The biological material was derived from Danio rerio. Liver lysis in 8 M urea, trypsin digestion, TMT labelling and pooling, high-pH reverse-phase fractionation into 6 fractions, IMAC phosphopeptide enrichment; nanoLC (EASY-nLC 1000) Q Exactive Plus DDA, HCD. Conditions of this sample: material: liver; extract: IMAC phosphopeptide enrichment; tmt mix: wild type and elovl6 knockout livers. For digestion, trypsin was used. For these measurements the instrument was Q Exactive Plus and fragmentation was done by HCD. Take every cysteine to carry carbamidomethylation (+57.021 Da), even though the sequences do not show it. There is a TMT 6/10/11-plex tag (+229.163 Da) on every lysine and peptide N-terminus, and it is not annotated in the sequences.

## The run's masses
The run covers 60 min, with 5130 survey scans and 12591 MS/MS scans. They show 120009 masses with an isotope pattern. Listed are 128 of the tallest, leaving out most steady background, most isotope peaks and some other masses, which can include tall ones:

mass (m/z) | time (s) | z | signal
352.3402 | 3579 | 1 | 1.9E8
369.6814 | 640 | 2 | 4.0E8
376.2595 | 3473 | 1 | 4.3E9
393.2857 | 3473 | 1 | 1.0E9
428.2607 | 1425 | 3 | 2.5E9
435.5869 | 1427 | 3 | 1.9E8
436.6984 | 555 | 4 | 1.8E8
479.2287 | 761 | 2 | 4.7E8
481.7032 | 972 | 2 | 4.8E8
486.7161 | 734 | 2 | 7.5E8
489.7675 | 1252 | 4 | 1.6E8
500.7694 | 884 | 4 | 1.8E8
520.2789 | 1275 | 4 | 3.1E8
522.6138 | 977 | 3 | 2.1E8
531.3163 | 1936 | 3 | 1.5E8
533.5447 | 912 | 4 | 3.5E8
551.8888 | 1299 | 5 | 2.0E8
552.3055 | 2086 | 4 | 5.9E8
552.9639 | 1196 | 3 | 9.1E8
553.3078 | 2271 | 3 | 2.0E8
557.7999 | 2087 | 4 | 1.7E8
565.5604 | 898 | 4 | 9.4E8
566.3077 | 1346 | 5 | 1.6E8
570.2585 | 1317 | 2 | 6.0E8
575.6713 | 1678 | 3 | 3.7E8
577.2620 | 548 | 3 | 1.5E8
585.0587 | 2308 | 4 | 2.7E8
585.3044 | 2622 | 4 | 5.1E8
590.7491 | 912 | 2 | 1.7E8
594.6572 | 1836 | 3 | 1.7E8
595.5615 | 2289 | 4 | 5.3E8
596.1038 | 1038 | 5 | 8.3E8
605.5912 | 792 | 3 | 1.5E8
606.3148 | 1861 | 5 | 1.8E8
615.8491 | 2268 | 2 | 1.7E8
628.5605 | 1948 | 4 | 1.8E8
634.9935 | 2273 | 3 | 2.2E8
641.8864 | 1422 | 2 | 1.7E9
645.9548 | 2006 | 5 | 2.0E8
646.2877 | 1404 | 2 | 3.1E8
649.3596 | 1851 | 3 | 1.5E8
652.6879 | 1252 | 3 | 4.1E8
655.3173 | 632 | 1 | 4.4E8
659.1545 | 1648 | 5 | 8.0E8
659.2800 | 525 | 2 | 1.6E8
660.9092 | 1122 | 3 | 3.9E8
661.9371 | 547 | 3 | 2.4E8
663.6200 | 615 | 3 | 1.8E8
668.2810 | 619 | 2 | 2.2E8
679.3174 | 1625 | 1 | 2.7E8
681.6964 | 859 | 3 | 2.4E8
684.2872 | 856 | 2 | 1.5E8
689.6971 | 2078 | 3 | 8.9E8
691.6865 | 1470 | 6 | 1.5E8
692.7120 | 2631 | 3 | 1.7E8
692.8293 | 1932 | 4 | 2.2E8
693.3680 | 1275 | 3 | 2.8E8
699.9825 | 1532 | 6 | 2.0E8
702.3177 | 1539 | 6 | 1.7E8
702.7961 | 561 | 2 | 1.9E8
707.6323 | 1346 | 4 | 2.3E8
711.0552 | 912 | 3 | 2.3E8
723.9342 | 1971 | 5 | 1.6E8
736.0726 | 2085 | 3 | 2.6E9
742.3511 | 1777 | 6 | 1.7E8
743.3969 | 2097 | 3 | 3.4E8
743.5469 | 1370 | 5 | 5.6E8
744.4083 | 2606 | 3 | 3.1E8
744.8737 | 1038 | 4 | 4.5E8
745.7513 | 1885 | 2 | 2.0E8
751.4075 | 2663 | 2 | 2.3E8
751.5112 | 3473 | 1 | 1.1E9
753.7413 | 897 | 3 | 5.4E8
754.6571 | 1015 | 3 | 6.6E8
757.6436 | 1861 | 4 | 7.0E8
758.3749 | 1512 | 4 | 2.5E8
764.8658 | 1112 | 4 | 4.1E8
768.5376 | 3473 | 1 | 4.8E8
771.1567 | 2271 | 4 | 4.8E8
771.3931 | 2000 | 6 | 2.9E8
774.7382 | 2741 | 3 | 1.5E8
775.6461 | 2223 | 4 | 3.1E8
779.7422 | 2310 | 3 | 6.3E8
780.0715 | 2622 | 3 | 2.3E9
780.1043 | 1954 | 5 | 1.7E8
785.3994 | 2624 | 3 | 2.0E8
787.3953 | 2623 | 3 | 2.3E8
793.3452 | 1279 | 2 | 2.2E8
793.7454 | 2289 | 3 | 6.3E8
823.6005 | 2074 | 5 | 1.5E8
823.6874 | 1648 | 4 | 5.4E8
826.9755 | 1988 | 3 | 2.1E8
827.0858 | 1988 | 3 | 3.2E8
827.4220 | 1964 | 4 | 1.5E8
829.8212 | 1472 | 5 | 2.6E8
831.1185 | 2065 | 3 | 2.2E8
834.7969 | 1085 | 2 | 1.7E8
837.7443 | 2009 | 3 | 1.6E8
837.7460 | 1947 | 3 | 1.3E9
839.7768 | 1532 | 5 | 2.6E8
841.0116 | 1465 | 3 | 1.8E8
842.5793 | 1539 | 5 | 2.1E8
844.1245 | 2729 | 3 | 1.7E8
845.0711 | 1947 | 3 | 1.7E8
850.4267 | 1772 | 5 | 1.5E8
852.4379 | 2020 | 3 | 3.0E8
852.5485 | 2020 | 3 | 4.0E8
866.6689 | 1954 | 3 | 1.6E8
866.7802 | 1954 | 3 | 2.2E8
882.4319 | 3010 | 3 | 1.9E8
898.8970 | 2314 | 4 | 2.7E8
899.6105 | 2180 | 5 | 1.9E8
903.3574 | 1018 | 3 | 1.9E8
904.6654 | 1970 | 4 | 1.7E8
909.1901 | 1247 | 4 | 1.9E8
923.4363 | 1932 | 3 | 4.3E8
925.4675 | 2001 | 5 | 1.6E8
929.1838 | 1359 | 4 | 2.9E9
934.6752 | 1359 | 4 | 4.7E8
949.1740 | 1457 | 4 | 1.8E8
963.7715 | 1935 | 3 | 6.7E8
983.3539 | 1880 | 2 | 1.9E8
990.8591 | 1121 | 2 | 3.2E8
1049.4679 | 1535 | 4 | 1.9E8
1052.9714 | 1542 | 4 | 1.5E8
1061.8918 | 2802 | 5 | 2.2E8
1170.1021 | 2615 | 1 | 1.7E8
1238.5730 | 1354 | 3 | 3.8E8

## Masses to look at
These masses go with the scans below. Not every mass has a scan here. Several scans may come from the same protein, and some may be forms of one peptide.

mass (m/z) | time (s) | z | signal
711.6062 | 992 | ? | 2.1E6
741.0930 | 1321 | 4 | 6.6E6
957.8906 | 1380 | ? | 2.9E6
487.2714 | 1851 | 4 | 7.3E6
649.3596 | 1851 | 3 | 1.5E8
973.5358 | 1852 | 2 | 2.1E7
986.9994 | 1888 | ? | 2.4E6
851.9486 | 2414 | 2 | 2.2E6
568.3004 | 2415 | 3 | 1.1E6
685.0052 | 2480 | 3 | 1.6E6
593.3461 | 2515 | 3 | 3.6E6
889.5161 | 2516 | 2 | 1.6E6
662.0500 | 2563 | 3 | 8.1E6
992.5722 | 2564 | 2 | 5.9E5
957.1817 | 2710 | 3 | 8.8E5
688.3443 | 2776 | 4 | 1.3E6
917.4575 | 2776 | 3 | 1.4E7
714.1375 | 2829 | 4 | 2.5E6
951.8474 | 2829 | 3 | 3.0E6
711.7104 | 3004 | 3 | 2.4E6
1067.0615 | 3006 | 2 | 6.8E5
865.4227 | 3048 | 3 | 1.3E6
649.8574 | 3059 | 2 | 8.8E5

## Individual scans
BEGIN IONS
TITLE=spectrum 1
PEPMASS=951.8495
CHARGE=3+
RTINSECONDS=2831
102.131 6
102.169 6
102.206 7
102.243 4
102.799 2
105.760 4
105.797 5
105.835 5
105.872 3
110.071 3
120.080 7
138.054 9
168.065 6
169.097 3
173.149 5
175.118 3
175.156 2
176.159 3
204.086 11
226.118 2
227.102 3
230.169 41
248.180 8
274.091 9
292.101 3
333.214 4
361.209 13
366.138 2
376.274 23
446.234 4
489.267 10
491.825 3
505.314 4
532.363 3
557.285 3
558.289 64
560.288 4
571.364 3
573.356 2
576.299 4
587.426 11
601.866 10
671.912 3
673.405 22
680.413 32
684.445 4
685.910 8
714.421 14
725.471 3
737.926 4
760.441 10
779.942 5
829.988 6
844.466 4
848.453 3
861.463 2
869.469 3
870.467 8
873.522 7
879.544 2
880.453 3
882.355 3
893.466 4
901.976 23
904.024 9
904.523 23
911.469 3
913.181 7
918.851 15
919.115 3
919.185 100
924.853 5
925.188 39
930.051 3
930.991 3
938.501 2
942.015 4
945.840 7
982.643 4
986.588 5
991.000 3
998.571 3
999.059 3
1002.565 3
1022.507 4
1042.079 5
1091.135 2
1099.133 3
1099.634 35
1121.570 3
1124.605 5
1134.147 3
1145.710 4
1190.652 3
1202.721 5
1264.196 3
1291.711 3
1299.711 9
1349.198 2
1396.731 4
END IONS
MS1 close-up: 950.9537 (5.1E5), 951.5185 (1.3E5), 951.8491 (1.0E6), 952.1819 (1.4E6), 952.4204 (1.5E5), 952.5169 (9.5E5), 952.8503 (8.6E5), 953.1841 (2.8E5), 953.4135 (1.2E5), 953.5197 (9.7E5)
Possible identities:
- MQS[Phospho]PELTVALDKELSPAEK 99%
From: Protein scribble homolog (scrib, Q4H4B6)
Annotated peaks: PA internal at 169.097 | PE internal at 227.102 | intact tag at 230.169 | a1 at 333.214 | b1 at 361.209 | y1 at 376.274 | b2 at 489.267 | y2 at 505.314 | b3-H3PO4 at 558.289 | y4 at 673.405 | y8++ at 680.413 | y9++ at 737.926 | y5 at 760.441 | y11++ at 829.988 | y6 at 873.522 | b5 at 882.355 | parent-H3PO4+++ at 919.185 | y13++ at 930.051 | b13-H3PO4++ at 942.015 | parent-H2O+++ at 945.840 | y14++ at 986.588 | b13++ at 991.000 | y7 at 1002.565 | b15-H3PO4++ at 1042.079 | y16++ at 1099.634 | y17-H3PO4++ at 1134.147 | b18-H3PO4++ at 1190.652 | b11-H3PO4 at 1396.731

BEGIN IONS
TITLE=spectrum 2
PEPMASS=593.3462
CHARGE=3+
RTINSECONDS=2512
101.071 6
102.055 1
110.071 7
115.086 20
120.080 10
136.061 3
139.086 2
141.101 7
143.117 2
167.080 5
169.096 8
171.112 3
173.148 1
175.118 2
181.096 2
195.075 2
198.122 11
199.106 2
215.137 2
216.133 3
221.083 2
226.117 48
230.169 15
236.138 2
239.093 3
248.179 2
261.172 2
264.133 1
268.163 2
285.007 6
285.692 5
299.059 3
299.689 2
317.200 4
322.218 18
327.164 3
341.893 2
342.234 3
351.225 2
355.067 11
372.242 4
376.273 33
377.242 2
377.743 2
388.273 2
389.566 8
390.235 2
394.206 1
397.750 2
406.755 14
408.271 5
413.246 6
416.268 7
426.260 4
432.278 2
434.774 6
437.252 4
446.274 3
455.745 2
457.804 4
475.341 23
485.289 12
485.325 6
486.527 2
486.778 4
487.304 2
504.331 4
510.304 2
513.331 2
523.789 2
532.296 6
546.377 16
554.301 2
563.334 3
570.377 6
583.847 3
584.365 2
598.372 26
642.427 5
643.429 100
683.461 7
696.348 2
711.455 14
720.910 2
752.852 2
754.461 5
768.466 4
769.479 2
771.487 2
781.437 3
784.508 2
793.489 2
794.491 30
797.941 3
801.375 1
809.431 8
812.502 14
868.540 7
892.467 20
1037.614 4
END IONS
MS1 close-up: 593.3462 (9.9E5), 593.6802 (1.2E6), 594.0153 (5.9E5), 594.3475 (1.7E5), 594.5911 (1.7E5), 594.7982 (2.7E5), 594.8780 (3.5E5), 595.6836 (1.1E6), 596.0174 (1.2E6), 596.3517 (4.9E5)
Possible identities:
- SVS[Phospho]LITPQPAVK 95%
From: Rho GTPase-activating protein 32 (arhgap32a, F1RDK4)
Annotated peaks: imm. Q at 101.071 | PA-CO internal at 141.101 | AV-CO internal at 143.117 | PA internal at 169.096 | AV internal at 171.112 | TP-H2O internal at 181.096 | PQ-CO internal at 198.122 | TP internal at 199.106 | IT internal at 215.137 | PQ internal at 226.117 | intact tag at 230.169 | PAV internal at 268.163 | b1 at 317.200 | y4++ at 322.218 | TPQ internal at 327.164 | y1 at 376.273 | a2 at 388.273 | PQPA internal at 394.206 | b2 at 416.268 | y6-NH3++ at 426.260 | y6++ at 434.774 | y2 at 475.341 | b3-H3PO4 at 485.289 | y3 at 546.377 | b4-H3PO4 at 598.372 | y4 at 643.429 | b4 at 696.348 | b5-H3PO4 at 711.455 | y5-NH3 at 754.461 | y5 at 771.487 | a5 at 781.437 | b5 at 809.431 | b6-H3PO4 at 812.502 | y6 at 868.540 | b6-H2O at 892.467 | b8-H3PO4 at 1037.614

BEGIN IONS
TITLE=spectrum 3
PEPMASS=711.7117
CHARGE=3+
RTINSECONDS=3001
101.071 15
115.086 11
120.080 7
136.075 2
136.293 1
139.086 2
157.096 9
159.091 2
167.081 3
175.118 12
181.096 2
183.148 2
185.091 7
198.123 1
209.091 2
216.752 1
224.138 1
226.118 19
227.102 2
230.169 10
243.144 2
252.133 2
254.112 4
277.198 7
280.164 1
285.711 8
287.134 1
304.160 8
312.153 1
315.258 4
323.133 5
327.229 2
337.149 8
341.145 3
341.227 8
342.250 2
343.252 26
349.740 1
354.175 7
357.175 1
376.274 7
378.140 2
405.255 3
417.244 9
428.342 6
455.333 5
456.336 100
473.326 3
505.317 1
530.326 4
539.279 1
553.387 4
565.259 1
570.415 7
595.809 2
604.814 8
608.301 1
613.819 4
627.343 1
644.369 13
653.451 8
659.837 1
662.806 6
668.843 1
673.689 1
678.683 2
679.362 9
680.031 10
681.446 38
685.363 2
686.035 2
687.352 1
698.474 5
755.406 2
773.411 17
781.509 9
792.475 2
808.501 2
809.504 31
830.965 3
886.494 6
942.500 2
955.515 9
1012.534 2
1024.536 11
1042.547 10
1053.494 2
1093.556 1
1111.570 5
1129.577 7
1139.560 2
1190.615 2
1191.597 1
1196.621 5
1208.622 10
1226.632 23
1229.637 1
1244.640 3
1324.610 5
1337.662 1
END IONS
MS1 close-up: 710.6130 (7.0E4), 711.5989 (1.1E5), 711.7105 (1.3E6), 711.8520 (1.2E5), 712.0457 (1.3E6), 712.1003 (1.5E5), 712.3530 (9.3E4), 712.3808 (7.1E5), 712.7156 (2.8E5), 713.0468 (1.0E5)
Possible identities:
- LLPQQPSSS[Phospho]LENLLER 95%
From: Protein scribble homolog (scrib, Q4H4B6)
Annotated peaks: imm. Q at 101.071 | PS-CO internal at 157.096 | PS-H2O internal at 167.081 | y1 at 175.118 | PS internal at 185.091 | PQ-CO internal at 198.123 | PQ internal at 226.118 | intact tag at 230.169 | y2-NH3 at 287.134 | y2 at 304.160 | a1 at 315.258 | b1 at 343.252 | PQQ internal at 354.175 | LEN internal at 357.175 | y3 at 417.244 | a2 at 428.342 | b2 at 456.336 | y4 at 530.326 | b3 at 553.387 | y11-H3PO4++ at 613.819 | y5-NH3 at 627.343 | y5 at 644.369 | a4 at 653.451 | y11++ at 662.806 | b4 at 681.446 | y6-H2O at 755.406 | y6 at 773.411 | a5 at 781.509 | b5-NH3 at 792.475 | b5 at 809.504 | y7 at 886.494 | y8-H3PO4 at 955.515 | y9-H3PO4 at 1042.547 | y8 at 1053.494 | y10-H3PO4 at 1129.577 | y11-H3PO4 at 1226.632 | y11 at 1324.610

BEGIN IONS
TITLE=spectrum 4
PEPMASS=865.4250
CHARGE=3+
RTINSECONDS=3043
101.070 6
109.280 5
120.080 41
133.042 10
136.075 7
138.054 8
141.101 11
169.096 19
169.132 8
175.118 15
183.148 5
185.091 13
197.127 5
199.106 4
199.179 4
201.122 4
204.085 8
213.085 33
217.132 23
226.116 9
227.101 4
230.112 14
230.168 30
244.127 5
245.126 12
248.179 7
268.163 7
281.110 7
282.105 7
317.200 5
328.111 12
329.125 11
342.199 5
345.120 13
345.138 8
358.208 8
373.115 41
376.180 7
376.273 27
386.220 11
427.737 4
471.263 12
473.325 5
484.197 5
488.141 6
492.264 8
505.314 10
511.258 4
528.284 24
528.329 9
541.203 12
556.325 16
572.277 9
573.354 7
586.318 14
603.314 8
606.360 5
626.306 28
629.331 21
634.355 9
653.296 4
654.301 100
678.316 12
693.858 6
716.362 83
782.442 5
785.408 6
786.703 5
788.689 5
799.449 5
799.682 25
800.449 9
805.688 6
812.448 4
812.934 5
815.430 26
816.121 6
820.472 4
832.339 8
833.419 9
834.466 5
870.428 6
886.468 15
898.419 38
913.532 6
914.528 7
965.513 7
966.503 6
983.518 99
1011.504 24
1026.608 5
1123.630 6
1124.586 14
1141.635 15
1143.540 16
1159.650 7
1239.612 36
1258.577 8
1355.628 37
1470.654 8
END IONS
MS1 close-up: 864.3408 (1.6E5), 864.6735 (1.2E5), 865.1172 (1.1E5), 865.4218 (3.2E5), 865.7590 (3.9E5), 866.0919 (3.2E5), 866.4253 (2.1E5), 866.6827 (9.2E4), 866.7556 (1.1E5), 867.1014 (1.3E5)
Possible identities:
- SS[Phospho]GLPFLLDPDCPAVSTGPAQR 90%
- S[Phospho]SGLPFLLDPDCPAVSTGPAQR 10%
From: Protein scribble homolog (scrib, Q4H4B6)
Annotated peaks under the best match: imm. Q at 101.070 | imm. F at 120.080 | imm. C(cam) at 133.042 | PA-CO internal at 141.101 | PA internal at 169.096 | y1 at 175.118 | DP-CO internal at 185.091 | DP internal at 213.085 | PF-CO internal at 217.132 | GPA internal at 226.116 | intact tag at 230.168 | PF internal at 245.126 | GLP internal at 268.163 | b1 at 317.200 | DPD internal at 328.111 | CPA internal at 329.125 | LLD internal at 342.199 | LPF internal at 358.208 | PDC internal at 373.115 | b2-H3PO4 at 386.220 | y4 at 471.263 | b2 at 484.197 | DPDC internal at 488.141 | y10++ at 492.264 | y5-NH3 at 511.258 | y5 at 528.284 | PDCPA internal at 541.203 | b4-H3PO4 at 556.325 | y11++ at 572.277 | PFLLD internal at 586.318 | a4 at 626.306 | y6 at 629.331 | b4 at 654.301 | y13++ at 678.316 | y7 at 716.362 | b6-H3PO4 at 800.449 | y8 at 815.430 | a6 at 870.428 | y9 at 886.468 | b6 at 898.419 | b7-H3PO4 at 913.532 | b7-H3PO4 isotope at 914.528 | y10-H2O at 965.513 | y10 at 983.518 | b7 at 1011.504 | b8-H3PO4 at 1026.608 | b8 at 1124.586 | b9-H3PO4 at 1141.635 | y11 at 1143.540 | b9 at 1239.612 | y12 at 1258.577 | y13 at 1355.628 | y14 at 1470.654

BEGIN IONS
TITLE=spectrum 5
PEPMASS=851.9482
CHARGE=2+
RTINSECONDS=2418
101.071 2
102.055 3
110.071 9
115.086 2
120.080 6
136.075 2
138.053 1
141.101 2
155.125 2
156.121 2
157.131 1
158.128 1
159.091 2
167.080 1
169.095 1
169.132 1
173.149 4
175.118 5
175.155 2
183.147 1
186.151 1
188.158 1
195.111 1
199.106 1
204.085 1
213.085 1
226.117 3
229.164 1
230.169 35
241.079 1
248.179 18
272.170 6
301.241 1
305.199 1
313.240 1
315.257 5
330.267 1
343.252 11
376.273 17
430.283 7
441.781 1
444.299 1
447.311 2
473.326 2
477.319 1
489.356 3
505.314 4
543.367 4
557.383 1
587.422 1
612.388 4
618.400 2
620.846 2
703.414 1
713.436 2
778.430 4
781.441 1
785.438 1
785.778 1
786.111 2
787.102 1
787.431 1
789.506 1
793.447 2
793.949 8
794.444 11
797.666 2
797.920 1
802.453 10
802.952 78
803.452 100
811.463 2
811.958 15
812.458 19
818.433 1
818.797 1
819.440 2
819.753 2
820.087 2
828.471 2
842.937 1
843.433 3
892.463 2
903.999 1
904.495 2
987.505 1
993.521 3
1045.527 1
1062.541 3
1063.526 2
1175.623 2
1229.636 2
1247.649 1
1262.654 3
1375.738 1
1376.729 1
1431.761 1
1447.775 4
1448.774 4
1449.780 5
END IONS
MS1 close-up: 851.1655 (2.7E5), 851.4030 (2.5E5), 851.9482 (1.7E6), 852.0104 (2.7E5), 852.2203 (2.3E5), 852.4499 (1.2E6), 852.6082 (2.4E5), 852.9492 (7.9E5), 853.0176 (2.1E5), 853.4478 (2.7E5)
Possible identities:
- LSLS[Phospho]TNCIEK 98%
From: Dynein axonemal light chain 1 (dnal1, Q6DHB1)
Annotated peaks: imm. E at 102.055 | intact tag at 230.169 | a1 at 315.257 | b1 at 343.252 | y1 at 376.273 | b2 at 430.283 | y2 at 505.314 | b3 at 543.367 | b4-H3PO4 at 612.388 | y3 at 618.400 | b5-H3PO4 at 713.436 | y4 at 778.430 | parent-H3PO4++ at 802.952 | parent-H3PO4++ isotope at 803.452 | parent-H2O++ at 842.937 | parent-NH3++ at 843.433 | y5 at 892.463 | b7-H3PO4 at 987.505 | y6 at 993.521 | y7-H3PO4 at 1062.541 | y8-H3PO4 at 1175.623 | b9-H3PO4 at 1229.636 | y9-H3PO4 at 1262.654

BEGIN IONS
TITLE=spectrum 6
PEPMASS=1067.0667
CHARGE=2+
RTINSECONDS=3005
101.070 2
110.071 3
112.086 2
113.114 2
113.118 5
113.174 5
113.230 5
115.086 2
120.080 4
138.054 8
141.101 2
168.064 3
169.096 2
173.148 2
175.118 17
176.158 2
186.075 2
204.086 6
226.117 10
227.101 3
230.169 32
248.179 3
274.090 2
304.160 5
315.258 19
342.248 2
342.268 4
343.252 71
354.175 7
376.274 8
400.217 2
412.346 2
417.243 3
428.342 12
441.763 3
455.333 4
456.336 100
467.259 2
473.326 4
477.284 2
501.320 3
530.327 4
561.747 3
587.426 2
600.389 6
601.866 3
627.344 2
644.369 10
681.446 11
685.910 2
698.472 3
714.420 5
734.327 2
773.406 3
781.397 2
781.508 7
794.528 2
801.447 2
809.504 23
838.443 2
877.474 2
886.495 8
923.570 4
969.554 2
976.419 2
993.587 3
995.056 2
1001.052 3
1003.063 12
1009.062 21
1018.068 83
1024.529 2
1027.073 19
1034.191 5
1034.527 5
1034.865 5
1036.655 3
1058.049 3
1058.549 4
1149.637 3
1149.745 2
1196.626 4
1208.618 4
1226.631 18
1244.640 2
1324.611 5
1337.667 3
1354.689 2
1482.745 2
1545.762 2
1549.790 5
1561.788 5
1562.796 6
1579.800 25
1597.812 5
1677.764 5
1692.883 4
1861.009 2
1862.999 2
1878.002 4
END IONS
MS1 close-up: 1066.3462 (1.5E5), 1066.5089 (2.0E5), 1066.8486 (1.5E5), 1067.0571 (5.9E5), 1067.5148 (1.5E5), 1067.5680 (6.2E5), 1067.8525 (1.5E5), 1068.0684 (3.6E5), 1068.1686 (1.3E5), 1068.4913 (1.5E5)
Same neutral mass as scan 3, at another charge and at about the same time. Shared peaks include that scan's y1, y2, y3, y4, y5, y6, y7 and y11.
Possible identities:
- LLPQQPSSS[Phospho]LENLLER 55%
- LLPQQPSS[Phospho]SLENLLER 40%
From: Protein scribble homolog (scrib, Q4H4B6)
Annotated peaks under the best match: imm. Q at 101.070 | imm. R-NH3 at 112.086 | y1 at 175.118 | PQ internal at 226.117 | intact tag at 230.169 | y2 at 304.160 | a1 at 315.258 | b1 at 343.252 | PQQ internal at 354.175 | y3-NH3 at 400.217 | y3 at 417.243 | a2 at 428.342 | b2 at 456.336 | LPQQ internal at 467.259 | y4 at 530.327 | y5-NH3 at 627.344 | y5 at 644.369 | b4 at 681.446 | y6 at 773.406 | a5 at 781.508 | b5 at 809.504 | y7 at 886.495 | b7 at 993.587 | parent-H3PO4++ at 1018.068 | parent-H2O++ at 1058.049 | parent-NH3++ at 1058.549 | b9-H3PO4 at 1149.637 | y11-H3PO4 at 1226.631 | y11 at 1324.611 | y12-H3PO4 at 1354.689 | y13-H3PO4 at 1482.745 | y14-H3PO4 at 1579.800 | y14 at 1677.764 | y15-H3PO4 at 1692.883 | b15-H3PO4 at 1861.009

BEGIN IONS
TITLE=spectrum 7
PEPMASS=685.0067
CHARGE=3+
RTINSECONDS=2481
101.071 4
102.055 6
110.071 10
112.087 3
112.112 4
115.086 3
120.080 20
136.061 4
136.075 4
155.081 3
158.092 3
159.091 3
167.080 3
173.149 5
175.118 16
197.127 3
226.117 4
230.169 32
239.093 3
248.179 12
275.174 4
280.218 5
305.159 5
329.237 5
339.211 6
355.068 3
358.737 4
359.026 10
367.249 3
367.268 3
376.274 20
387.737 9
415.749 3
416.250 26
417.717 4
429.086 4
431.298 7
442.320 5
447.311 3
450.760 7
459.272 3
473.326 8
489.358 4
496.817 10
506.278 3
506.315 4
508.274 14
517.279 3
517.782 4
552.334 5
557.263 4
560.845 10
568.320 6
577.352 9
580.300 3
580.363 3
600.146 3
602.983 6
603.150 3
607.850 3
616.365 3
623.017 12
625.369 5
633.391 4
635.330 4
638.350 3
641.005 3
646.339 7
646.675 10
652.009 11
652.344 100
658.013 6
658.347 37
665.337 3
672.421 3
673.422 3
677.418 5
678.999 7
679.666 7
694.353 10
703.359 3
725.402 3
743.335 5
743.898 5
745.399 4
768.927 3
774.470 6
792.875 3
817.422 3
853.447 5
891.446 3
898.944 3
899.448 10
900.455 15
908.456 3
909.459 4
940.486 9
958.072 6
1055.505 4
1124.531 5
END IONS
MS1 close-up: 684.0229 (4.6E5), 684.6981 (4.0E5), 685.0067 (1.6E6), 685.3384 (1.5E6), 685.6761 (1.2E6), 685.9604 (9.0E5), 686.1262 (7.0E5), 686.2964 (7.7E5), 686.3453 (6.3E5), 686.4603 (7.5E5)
Possible identities:
- KEDS[Phospho]DSGVEVFFR 99%
From: Protein RRP5 homolog (pdcd11, A0A8M1NCQ8)
Annotated peaks: imm. E at 102.055 | imm. R-NH3 at 112.087 | imm. F at 120.080 | y1-NH3 at 158.092 | y1 at 175.118 | intact tag at 230.169 | y2-NH3 at 305.159 | b2++ at 358.737 | b3++ at 416.250 | b4-H3PO4++ at 450.760 | b5-H3PO4++ at 508.274 | b5++ at 557.263 | y4 at 568.320 | b7-H3PO4++ at 580.300 | parent-H3PO4+++ at 652.344 | parent-H2O+++ at 678.999 | b9-H3PO4++ at 694.353 | b9++ at 743.335 | b10-H3PO4++ at 743.898 | b10++ at 792.875 | b11-H3PO4++ at 817.422 | y7 at 853.447 | y8 at 940.486 | y9 at 1055.505 | y10-H3PO4 at 1124.531

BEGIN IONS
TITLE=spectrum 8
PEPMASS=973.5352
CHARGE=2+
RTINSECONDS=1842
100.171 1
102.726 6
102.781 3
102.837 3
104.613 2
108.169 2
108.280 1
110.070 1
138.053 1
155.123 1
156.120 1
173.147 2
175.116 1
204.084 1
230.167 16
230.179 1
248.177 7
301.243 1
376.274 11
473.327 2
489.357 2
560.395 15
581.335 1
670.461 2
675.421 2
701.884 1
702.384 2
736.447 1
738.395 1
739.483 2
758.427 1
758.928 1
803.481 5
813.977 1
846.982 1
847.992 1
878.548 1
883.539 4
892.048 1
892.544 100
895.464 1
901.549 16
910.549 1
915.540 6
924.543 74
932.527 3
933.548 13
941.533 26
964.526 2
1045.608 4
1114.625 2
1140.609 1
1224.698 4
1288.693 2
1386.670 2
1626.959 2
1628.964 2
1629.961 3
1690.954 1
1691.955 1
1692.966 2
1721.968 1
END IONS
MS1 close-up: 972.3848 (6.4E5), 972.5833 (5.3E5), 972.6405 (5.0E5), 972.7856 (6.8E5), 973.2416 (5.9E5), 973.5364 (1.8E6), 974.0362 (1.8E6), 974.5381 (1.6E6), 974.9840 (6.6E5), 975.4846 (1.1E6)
Possible identities:
- M[Oxidation]KS[Phospho]LEQDALK 99%
From: Protein scribble homolog (scrib, Q4H4B6)
Annotated peaks: y1 at 376.274 | y2 at 489.357 | y3 at 560.395 | b2-CH4SO at 670.461 | y4 at 675.421 | y9-H3PO4++ at 736.447 | y5 at 803.481 | parent-H3PO4++ at 924.543 | y6 at 932.527 | parent-CH4SO++ at 941.533 | parent-H2O++ at 964.526 | y7 at 1045.608 | y8-H3PO4 at 1114.625 | b7-H3PO4 at 1288.693 | b7 at 1386.670

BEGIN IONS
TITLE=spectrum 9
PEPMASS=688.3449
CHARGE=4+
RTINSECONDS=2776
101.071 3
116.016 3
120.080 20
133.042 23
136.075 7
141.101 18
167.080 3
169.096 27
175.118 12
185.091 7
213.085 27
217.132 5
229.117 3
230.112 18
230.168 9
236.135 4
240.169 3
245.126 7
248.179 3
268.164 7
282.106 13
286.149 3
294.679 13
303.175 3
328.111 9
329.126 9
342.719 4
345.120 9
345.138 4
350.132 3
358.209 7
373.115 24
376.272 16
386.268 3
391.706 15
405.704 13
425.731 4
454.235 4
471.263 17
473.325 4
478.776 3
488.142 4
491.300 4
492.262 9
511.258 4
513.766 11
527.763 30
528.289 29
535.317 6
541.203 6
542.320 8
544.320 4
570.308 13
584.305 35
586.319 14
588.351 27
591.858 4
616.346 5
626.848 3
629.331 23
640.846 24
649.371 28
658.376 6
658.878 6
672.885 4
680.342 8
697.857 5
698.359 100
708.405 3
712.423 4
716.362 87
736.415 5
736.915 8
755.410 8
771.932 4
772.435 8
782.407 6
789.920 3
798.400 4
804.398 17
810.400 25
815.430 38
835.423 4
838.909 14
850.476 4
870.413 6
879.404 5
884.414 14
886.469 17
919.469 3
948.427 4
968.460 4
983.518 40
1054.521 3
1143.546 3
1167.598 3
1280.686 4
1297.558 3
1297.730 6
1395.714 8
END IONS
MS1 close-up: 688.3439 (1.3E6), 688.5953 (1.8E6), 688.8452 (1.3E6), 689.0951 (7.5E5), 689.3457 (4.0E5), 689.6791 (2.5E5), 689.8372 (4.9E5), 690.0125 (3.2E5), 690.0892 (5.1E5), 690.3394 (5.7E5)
Against scan 4, the neutral mass is about 156.10 Da heavier. Shared peaks include scan 4's y5, y6, y7, y8, y9, y10, y10++ and y11. Shifted by that mass: scan 4's b4 to 810.400 (b5 here), b6 to 1054.521 (b7 here), b7 to 1167.598 (b8 here), b8 to 1280.686 (b9 here), b9 to 1395.714 (b10 here).
Possible identities:
- RSS[Phospho]GLPFLLDPDCPAVSTGPAQR 55%
- RS[Phospho]SGLPFLLDPDCPAVSTGPAQR 40%
From: Protein scribble homolog (scrib, Q4H4B6)
Annotated peaks under the best match: imm. Q at 101.071 | imm. F at 120.080 | imm. C(cam) at 133.042 | PA-CO internal at 141.101 | PA internal at 169.096 | y1 at 175.118 | DP-CO internal at 185.091 | DP internal at 213.085 | PF-CO internal at 217.132 | LD internal at 229.117 | intact tag at 230.168 | y4++ at 236.135 | PF internal at 245.126 | GLP internal at 268.164 | y2-NH3 at 286.149 | y2 at 303.175 | DPD internal at 328.111 | CPA internal at 329.126 | LPF internal at 358.209 | PDC internal at 373.115 | b1 at 386.268 | b5++ at 405.704 | y4 at 471.263 | b7-H3PO4++ at 478.776 | DPDC internal at 488.142 | y10++ at 492.262 | y5-NH3 at 511.258 | b7++ at 527.763 | y5 at 528.289 | b8-H3PO4++ at 535.317 | PDCPA internal at 541.203 | b3-H3PO4 at 542.320 | b8++ at 584.305 | PFLLD internal at 586.319 | b9-H3PO4++ at 591.858 | y6 at 629.331 | b9++ at 640.846 | b10-H3PO4++ at 649.371 | b10++ at 698.359 | b5-H3PO4 at 712.423 | y7 at 716.362 | b12-H3PO4++ at 755.410 | a5 at 782.407 | y8-NH3 at 798.400 | b12++ at 804.398 | b5 at 810.400 | y8 at 815.430 | b13-H3PO4++ at 835.423 | b13++ at 884.414 | y9 at 886.469 | b15-H3PO4++ at 919.469 | b15++ at 968.460 | y10 at 983.518 | b7 at 1054.521 | y11 at 1143.546 | b8 at 1167.598 | b9 at 1280.686 | b10-H3PO4 at 1297.730 | b10 at 1395.714

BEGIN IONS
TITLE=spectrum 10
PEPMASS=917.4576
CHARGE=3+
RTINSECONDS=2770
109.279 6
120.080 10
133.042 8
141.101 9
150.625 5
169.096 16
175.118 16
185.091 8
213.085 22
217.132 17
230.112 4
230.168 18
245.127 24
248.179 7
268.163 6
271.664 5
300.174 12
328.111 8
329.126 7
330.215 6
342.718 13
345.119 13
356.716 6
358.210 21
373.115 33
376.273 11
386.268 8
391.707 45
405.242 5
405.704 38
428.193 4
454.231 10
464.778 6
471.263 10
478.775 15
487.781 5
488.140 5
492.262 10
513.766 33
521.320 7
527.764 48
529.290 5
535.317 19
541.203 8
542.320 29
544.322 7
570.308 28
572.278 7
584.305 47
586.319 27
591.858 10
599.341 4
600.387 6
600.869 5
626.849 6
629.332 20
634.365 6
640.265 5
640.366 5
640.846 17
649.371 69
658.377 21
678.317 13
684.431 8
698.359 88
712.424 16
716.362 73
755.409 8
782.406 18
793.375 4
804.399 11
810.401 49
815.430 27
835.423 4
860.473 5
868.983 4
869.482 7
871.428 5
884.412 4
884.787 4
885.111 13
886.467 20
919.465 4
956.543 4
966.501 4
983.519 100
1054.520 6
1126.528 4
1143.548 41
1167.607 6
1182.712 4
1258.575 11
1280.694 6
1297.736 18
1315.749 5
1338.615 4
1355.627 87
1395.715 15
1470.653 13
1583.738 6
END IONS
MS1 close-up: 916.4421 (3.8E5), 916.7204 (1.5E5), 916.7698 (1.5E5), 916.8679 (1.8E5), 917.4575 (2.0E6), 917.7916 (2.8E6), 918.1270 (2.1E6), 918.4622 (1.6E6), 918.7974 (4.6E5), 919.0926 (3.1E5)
Against scan 4, this peptide measures about 156.10 Da heavier. Recurring here: that scan's y10, y10++, y11, y11++, y12, y13, y13++ and y14. Shifted by that mass: scan 4's b4 to 810.401 (b5 here), b6 to 1054.520 (b7 here), b7 to 1167.607 (b8 here), b8 to 1280.694 (b9 here), b9 to 1395.715 (b10 here).
Possible identities:
- RSS[Phospho]GLPFLLDPDCPAVSTGPAQR 55%
- RS[Phospho]SGLPFLLDPDCPAVSTGPAQR 45%
From: Protein scribble homolog (scrib, Q4H4B6)
Annotated peaks under the best match: imm. F at 120.080 | imm. C(cam) at 133.042 | PA-CO internal at 141.101 | PA internal at 169.096 | y1 at 175.118 | DP-CO internal at 185.091 | DP internal at 213.085 | PF-CO internal at 217.132 | intact tag at 230.168 | PF internal at 245.127 | GLP internal at 268.163 | b3-H3PO4++ at 271.664 | b4-H3PO4++ at 300.174 | DPD internal at 328.111 | CPA internal at 329.126 | b5-H3PO4++ at 356.716 | LPF internal at 358.210 | PDC internal at 373.115 | b1 at 386.268 | b6-H3PO4++ at 405.242 | b5++ at 405.704 | CPAV internal at 428.193 | b6++ at 454.231 | y4 at 471.263 | b7-H3PO4++ at 478.775 | DPDC internal at 488.140 | y10++ at 492.262 | b7++ at 527.764 | b8-H3PO4++ at 535.317 | PDCPA internal at 541.203 | b3-H3PO4 at 542.320 | y11++ at 572.278 | b8++ at 584.305 | PFLLD internal at 586.319 | b9-H3PO4++ at 591.858 | b4-H3PO4 at 599.341 | y6 at 629.332 | b9++ at 640.846 | b10-H3PO4++ at 649.371 | y13++ at 678.317 | b10++ at 698.359 | b5-H3PO4 at 712.424 | y7 at 716.362 | b12-H3PO4++ at 755.409 | a5 at 782.406 | b5-NH3 at 793.375 | b12++ at 804.399 | b5 at 810.401 | y8 at 815.430 | b13-H3PO4++ at 835.423 | b13++ at 884.412 | parent-H3PO4+++ at 884.787 | y9 at 886.467 | b15-H3PO4++ at 919.465 | b7-H3PO4 at 956.543 | y10-NH3 at 966.501 | y10 at 983.519 | b7 at 1054.520 | y11-NH3 at 1126.528 | y11 at 1143.548 | b8 at 1167.607 | b9-H3PO4 at 1182.712 | y12 at 1258.575 | b9 at 1280.694 | b10-H3PO4 at 1297.736 | y13 at 1355.627 | b10 at 1395.715 | y14 at 1470.653 | y15 at 1583.738

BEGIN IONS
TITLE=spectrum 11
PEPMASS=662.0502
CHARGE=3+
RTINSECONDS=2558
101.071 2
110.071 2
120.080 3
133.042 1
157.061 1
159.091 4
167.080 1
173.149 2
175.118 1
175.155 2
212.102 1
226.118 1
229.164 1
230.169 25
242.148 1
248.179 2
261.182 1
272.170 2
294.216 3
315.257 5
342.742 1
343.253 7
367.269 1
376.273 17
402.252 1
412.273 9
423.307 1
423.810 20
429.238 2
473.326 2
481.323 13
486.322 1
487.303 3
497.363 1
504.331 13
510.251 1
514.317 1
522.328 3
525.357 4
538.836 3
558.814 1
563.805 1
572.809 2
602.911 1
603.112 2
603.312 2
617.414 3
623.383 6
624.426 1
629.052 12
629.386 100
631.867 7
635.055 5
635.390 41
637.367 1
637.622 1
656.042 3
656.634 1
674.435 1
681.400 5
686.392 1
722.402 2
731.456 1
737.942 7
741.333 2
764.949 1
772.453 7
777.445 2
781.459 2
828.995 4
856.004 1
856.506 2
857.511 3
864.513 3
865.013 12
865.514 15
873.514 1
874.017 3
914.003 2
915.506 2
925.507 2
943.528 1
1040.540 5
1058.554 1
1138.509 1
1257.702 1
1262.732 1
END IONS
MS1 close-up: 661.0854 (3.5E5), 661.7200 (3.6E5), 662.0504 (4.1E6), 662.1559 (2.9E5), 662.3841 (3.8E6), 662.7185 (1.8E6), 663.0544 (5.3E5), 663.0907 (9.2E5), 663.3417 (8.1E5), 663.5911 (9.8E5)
Possible identities:
- IS[Phospho]LVGEDDLKK 99%
From: Protein scribble homolog (scrib, Q4H4B6)
Annotated peaks: intact tag at 230.169 | a1 at 315.257 | b1 at 343.253 | y2++ at 367.269 | y1 at 376.273 | b2-H3PO4 at 412.273 | y3++ at 423.810 | y4++ at 481.323 | b2 at 510.251 | b3-H3PO4 at 525.357 | y5++ at 538.836 | b4-H3PO4 at 624.426 | parent-H3PO4+++ at 629.386 | y7++ at 631.867 | parent-H2O+++ at 656.042 | y8++ at 681.400 | b4 at 722.402 | y9++ at 737.942 | y10-H3PO4++ at 772.453 | b7-H3PO4 at 925.507 | b8-H3PO4 at 1040.540 | b8 at 1138.509 | y7 at 1262.732

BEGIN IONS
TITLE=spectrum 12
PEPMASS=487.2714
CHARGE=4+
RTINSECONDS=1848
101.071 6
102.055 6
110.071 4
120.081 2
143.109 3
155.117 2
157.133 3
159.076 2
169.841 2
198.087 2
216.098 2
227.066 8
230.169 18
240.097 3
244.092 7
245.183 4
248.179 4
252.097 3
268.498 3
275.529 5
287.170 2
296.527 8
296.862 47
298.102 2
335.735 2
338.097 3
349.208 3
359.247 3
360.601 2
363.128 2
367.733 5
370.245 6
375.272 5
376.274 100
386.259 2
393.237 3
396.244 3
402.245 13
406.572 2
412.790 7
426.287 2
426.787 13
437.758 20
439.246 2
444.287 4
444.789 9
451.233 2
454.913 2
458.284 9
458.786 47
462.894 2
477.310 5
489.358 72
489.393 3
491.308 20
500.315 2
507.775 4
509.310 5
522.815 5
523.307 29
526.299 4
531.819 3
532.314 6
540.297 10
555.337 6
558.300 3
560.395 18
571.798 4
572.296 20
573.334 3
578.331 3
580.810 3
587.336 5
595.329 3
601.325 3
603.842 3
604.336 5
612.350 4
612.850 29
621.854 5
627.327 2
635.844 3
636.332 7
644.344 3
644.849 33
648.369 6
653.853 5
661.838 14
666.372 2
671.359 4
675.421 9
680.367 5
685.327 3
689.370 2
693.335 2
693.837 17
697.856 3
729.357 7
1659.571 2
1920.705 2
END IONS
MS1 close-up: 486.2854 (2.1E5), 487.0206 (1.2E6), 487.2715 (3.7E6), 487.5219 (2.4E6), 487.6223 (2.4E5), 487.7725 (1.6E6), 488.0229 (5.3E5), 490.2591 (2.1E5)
The same neutral mass as scan 8, at another charge and at about the same time. Shared peaks include that scan's y1, y2, y3 and y4.
Possible identities:
- M[Oxidation]KS[Phospho]LEQDALK 99%
From: Protein scribble homolog (scrib, Q4H4B6)
Annotated peaks: imm. Q at 101.071 | imm. E at 102.055 | QD-CO internal at 216.098 | intact tag at 230.169 | QD internal at 244.092 | y2++ at 245.183 | a1 at 349.208 | y1-NH3 at 359.247 | b2++ at 367.733 | y1 at 376.274 | y5-H2O++ at 393.237 | y5++ at 402.245 | b3++ at 451.233 | b4-H3PO4++ at 458.786 | y2 at 489.358 | b4++ at 507.775 | y7++ at 523.307 | y3 at 560.395 | b5++ at 572.296 | b6-H3PO4++ at 587.336 | b7-H3PO4++ at 644.849 | y4 at 675.421 | b8-H3PO4++ at 680.367 | b7-NH3++ at 685.327 | b7++ at 693.837 | b8++ at 729.357

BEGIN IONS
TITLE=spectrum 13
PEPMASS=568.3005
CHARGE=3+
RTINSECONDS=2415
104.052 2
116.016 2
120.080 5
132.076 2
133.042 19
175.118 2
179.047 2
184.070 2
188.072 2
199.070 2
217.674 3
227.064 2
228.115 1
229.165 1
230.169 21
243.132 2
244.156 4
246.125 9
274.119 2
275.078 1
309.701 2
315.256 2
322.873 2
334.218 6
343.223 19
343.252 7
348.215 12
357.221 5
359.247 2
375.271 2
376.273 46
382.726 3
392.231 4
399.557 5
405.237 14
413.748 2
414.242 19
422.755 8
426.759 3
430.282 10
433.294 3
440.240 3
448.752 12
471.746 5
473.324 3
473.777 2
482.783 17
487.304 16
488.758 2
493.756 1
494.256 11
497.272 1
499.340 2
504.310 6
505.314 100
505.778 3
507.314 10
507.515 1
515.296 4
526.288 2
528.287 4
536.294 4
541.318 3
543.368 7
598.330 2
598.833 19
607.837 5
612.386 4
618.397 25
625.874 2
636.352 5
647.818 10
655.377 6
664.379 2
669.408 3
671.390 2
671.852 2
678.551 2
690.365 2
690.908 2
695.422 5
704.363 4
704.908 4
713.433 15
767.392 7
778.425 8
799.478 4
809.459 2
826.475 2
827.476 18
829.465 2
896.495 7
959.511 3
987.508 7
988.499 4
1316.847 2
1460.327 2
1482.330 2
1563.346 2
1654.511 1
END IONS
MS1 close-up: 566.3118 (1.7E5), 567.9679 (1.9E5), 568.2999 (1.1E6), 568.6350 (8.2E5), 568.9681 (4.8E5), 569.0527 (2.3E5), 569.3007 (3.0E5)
Same neutral mass as scan 5, at another charge and at about the same time. Shared peaks include that scan's b1, b2, b3, y1, y2, y3 and y4.
Possible identities:
- LSLS[Phospho]TNCIEK 85%
- LSLST[Phospho]NCIEK 15%
From: Dynein axonemal light chain 1 (dnal1, Q6DHB1)
Annotated peaks under the best match: imm. C(cam) at 133.042 | intact tag at 230.169 | IE internal at 243.132 | y2-H2O++ at 244.156 | CI-CO internal at 246.125 | CI internal at 274.119 | NC internal at 275.078 | y3++ at 309.701 | a1 at 315.256 | b1 at 343.252 | y1-NH3 at 359.247 | y1 at 376.273 | b2 at 430.282 | y2-H2O at 487.304 | y2 at 505.314 | b3 at 543.368 | b4-H3PO4 at 612.386 | y3 at 618.397 | b5-H3PO4 at 713.433 | y4 at 778.425 | b6-H3PO4 at 827.476 | b7-H3PO4 at 987.508

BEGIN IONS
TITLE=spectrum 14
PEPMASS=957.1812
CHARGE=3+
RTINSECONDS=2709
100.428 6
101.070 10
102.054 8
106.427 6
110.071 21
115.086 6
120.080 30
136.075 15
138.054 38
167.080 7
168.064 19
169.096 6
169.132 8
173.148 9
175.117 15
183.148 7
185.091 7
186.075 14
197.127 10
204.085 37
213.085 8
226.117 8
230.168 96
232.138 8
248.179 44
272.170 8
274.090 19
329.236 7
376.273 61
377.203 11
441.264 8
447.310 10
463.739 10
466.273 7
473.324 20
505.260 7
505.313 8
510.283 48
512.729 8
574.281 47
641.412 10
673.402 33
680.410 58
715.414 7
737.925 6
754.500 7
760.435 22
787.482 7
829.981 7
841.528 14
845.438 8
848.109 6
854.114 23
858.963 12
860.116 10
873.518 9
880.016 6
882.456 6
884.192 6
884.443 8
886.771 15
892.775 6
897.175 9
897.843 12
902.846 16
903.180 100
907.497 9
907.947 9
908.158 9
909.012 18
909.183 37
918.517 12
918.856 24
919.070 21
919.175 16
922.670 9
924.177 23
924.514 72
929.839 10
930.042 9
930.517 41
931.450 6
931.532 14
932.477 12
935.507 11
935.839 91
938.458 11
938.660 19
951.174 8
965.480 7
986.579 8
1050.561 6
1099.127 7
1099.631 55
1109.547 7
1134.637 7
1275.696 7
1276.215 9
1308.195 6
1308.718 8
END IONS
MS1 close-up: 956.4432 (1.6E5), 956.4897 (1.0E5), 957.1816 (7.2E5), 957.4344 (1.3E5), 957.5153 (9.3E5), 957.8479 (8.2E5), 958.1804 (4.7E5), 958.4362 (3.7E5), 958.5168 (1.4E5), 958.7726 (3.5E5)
Against scan 1, this peptide measures about 16.00 Da heavier. Shared peaks include that scan's y5, y6, y8++, y9++, y11++, y13++, y14++ and y16++. Moved by the same mass: that scan's b1 to 377.203, b2 to 505.260.
Possible identities:
- M[Oxidation]QS[Phospho]PELTVALDKELSPAEK 99%
From: Protein scribble homolog (scrib, Q4H4B6)
Annotated peaks: imm. Q at 101.070 | imm. E at 102.054 | intact tag at 230.168 | y1 at 376.273 | b1 at 377.203 | b2-CH4SO at 441.264 | b2 at 505.260 | y2 at 505.313 | b3-H3PO4 at 574.281 | y4 at 673.402 | y8++ at 680.410 | LDKE internal at 715.414 | y9++ at 737.925 | y5 at 760.435 | y11++ at 829.981 | y6 at 873.518 | parent-H3PO4+++ at 924.514 | y13++ at 930.042 | parent-CH4SO+++ at 935.839 | parent-H2O+++ at 951.174 | y14++ at 986.579 | y16++ at 1099.631

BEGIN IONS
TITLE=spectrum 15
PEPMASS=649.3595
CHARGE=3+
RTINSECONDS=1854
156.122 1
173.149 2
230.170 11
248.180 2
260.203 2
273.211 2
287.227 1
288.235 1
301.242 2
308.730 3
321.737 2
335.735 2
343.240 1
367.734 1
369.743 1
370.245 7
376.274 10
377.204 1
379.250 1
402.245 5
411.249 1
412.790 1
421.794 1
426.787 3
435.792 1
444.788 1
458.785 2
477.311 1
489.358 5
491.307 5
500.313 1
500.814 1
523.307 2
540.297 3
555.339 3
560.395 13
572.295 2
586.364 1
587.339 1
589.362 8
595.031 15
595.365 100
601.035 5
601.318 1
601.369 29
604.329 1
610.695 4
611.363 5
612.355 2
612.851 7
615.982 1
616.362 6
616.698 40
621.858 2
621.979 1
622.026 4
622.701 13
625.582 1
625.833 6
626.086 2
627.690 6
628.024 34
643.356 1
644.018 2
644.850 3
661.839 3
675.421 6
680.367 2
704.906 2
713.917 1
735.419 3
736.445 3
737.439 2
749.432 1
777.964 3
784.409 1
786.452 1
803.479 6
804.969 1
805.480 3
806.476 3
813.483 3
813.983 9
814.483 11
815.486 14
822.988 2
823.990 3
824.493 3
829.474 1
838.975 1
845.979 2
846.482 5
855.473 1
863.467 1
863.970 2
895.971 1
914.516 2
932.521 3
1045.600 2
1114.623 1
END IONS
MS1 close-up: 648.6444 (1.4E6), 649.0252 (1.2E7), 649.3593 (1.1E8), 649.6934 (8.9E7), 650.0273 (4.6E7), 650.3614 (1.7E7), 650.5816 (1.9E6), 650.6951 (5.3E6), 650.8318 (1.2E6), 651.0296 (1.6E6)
Same neutral mass as scan 12, in a different charge state and at about the same time. Shared peaks include that scan's b2++, b5++, y1, y2, y3, y4, y5++ and y7++.
Possible identities:
- M[Oxidation]KS[Phospho]LEQDALK 99%
From: Protein scribble homolog (scrib, Q4H4B6)
Annotated peaks: intact tag at 230.170 | b2++ at 367.734 | y1 at 376.274 | b1 at 377.204 | y5++ at 402.245 | b4-H3PO4++ at 458.785 | y2 at 489.358 | y7++ at 523.307 | y3 at 560.395 | b5++ at 572.295 | b6-H3PO4++ at 587.339 | parent-H3PO4+++ at 616.698 | parent-CH4SO+++ at 628.024 | parent-H2O+++ at 643.356 | b7-H3PO4++ at 644.850 | y4 at 675.421 | b8-H3PO4++ at 680.367 | y9-H3PO4++ at 736.445 | y5-NH3 at 786.452 | y5 at 803.479 | y6-H2O at 914.516 | y6 at 932.521 | y7 at 1045.600 | y8-H3PO4 at 1114.623

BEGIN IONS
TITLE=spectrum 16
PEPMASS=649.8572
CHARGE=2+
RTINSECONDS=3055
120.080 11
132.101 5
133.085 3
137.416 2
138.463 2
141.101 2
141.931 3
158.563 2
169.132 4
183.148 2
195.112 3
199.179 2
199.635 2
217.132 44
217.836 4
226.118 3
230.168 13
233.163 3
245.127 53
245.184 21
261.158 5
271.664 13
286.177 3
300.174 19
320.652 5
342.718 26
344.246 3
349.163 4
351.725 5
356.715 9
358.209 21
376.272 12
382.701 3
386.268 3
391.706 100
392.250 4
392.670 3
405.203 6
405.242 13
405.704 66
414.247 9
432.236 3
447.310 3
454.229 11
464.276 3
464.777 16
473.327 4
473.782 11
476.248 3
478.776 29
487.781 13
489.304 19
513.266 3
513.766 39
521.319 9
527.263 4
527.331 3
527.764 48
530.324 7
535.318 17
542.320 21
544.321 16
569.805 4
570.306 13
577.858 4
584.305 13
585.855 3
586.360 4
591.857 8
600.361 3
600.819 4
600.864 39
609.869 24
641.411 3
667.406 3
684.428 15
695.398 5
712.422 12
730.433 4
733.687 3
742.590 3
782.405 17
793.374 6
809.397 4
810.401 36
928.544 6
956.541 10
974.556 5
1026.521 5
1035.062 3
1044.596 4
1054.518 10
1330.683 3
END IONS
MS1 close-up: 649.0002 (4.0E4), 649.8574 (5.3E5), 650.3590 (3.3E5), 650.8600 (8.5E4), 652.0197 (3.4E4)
Possible identities:
- RSS[Phospho]GLPFLL 55%
- RS[Phospho]SGLPFLL 45%
From: Protein scribble homolog (scrib, Q4H4B6)
Annotated peaks under the best match: imm. F at 120.080 | y1 at 132.101 | intact tag at 230.168 | y2 at 245.184 | b4-H3PO4++ at 300.174 | b4++ at 349.163 | b5-H3PO4++ at 356.715 | LPF internal at 358.209 | b1 at 386.268 | y3 at 392.250 | b6-H3PO4++ at 405.242 | b5++ at 405.704 | b6++ at 454.229 | b7-H3PO4++ at 478.776 | y4 at 489.304 | b7++ at 527.764 | b8-H3PO4++ at 535.318 | b3-H3PO4 at 542.320 | b8++ at 584.305 | parent-H3PO4++ at 600.864 | b5-H3PO4 at 712.422 | a5 at 782.405 | b5-NH3 at 793.374 | b5 at 810.401 | b7-H3PO4 at 956.541 | a7 at 1026.521 | b7 at 1054.518

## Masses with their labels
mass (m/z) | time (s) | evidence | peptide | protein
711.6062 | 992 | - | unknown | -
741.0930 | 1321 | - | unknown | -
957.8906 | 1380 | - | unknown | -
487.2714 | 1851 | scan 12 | M[Oxidation]KS[Phospho]LEQDALK | scrib
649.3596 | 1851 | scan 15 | M[Oxidation]KS[Phospho]LEQDALK | scrib
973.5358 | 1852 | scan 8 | M[Oxidation]KS[Phospho]LEQDALK | scrib
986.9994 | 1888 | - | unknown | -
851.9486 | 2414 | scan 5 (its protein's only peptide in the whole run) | LSLS[Phospho]TNCIEK | dnal1 (rests on one peptide)
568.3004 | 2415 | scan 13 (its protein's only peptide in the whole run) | LSLS[Phospho]TNCIEK (site uncertain) | dnal1 (rests on one peptide)
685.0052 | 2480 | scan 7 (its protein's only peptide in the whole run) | KEDS[Phospho]DSGVEVFFR | pdcd11 (rests on one peptide)
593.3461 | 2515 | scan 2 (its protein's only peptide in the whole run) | SVS[Phospho]LITPQPAVK | arhgap32a (rests on one peptide)
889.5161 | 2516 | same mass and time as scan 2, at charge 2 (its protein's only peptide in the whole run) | SVS[Phospho]LITPQPAVK | arhgap32a (rests on one peptide)
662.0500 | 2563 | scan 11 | IS[Phospho]LVGEDDLKK | scrib
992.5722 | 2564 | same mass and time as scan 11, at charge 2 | IS[Phospho]LVGEDDLKK | scrib
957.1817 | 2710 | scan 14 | M[Oxidation]QS[Phospho]PELTVALDKELSPAEK | scrib
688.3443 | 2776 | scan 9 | RSS[Phospho]GLPFLLDPDCPAVSTGPAQR (site uncertain) | scrib
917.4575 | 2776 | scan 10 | RSS[Phospho]GLPFLLDPDCPAVSTGPAQR (site uncertain) | scrib
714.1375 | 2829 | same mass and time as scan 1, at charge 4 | MQS[Phospho]PELTVALDKELSPAEK | scrib
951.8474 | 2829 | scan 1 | MQS[Phospho]PELTVALDKELSPAEK | scrib
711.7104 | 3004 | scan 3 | LLPQQPSSS[Phospho]LENLLER | scrib
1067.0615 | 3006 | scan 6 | LLPQQPSSS[Phospho]LENLLER (site uncertain) | scrib
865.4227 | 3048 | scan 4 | SS[Phospho]GLPFLLDPDCPAVSTGPAQR (site uncertain) | scrib
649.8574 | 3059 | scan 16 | RSS[Phospho]GLPFLL (site uncertain) | scrib

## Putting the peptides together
- Scans 1, 3, 4, 6, 8, 9, 10, 11, 12, 14, 15 and 16: 7 peptides of Protein scribble homolog (scrib, Q4H4B6). These scans cover residues 415-430, 843-865, 1425-1435, 1573-1591 and 1607-1616 of its 1724 residues.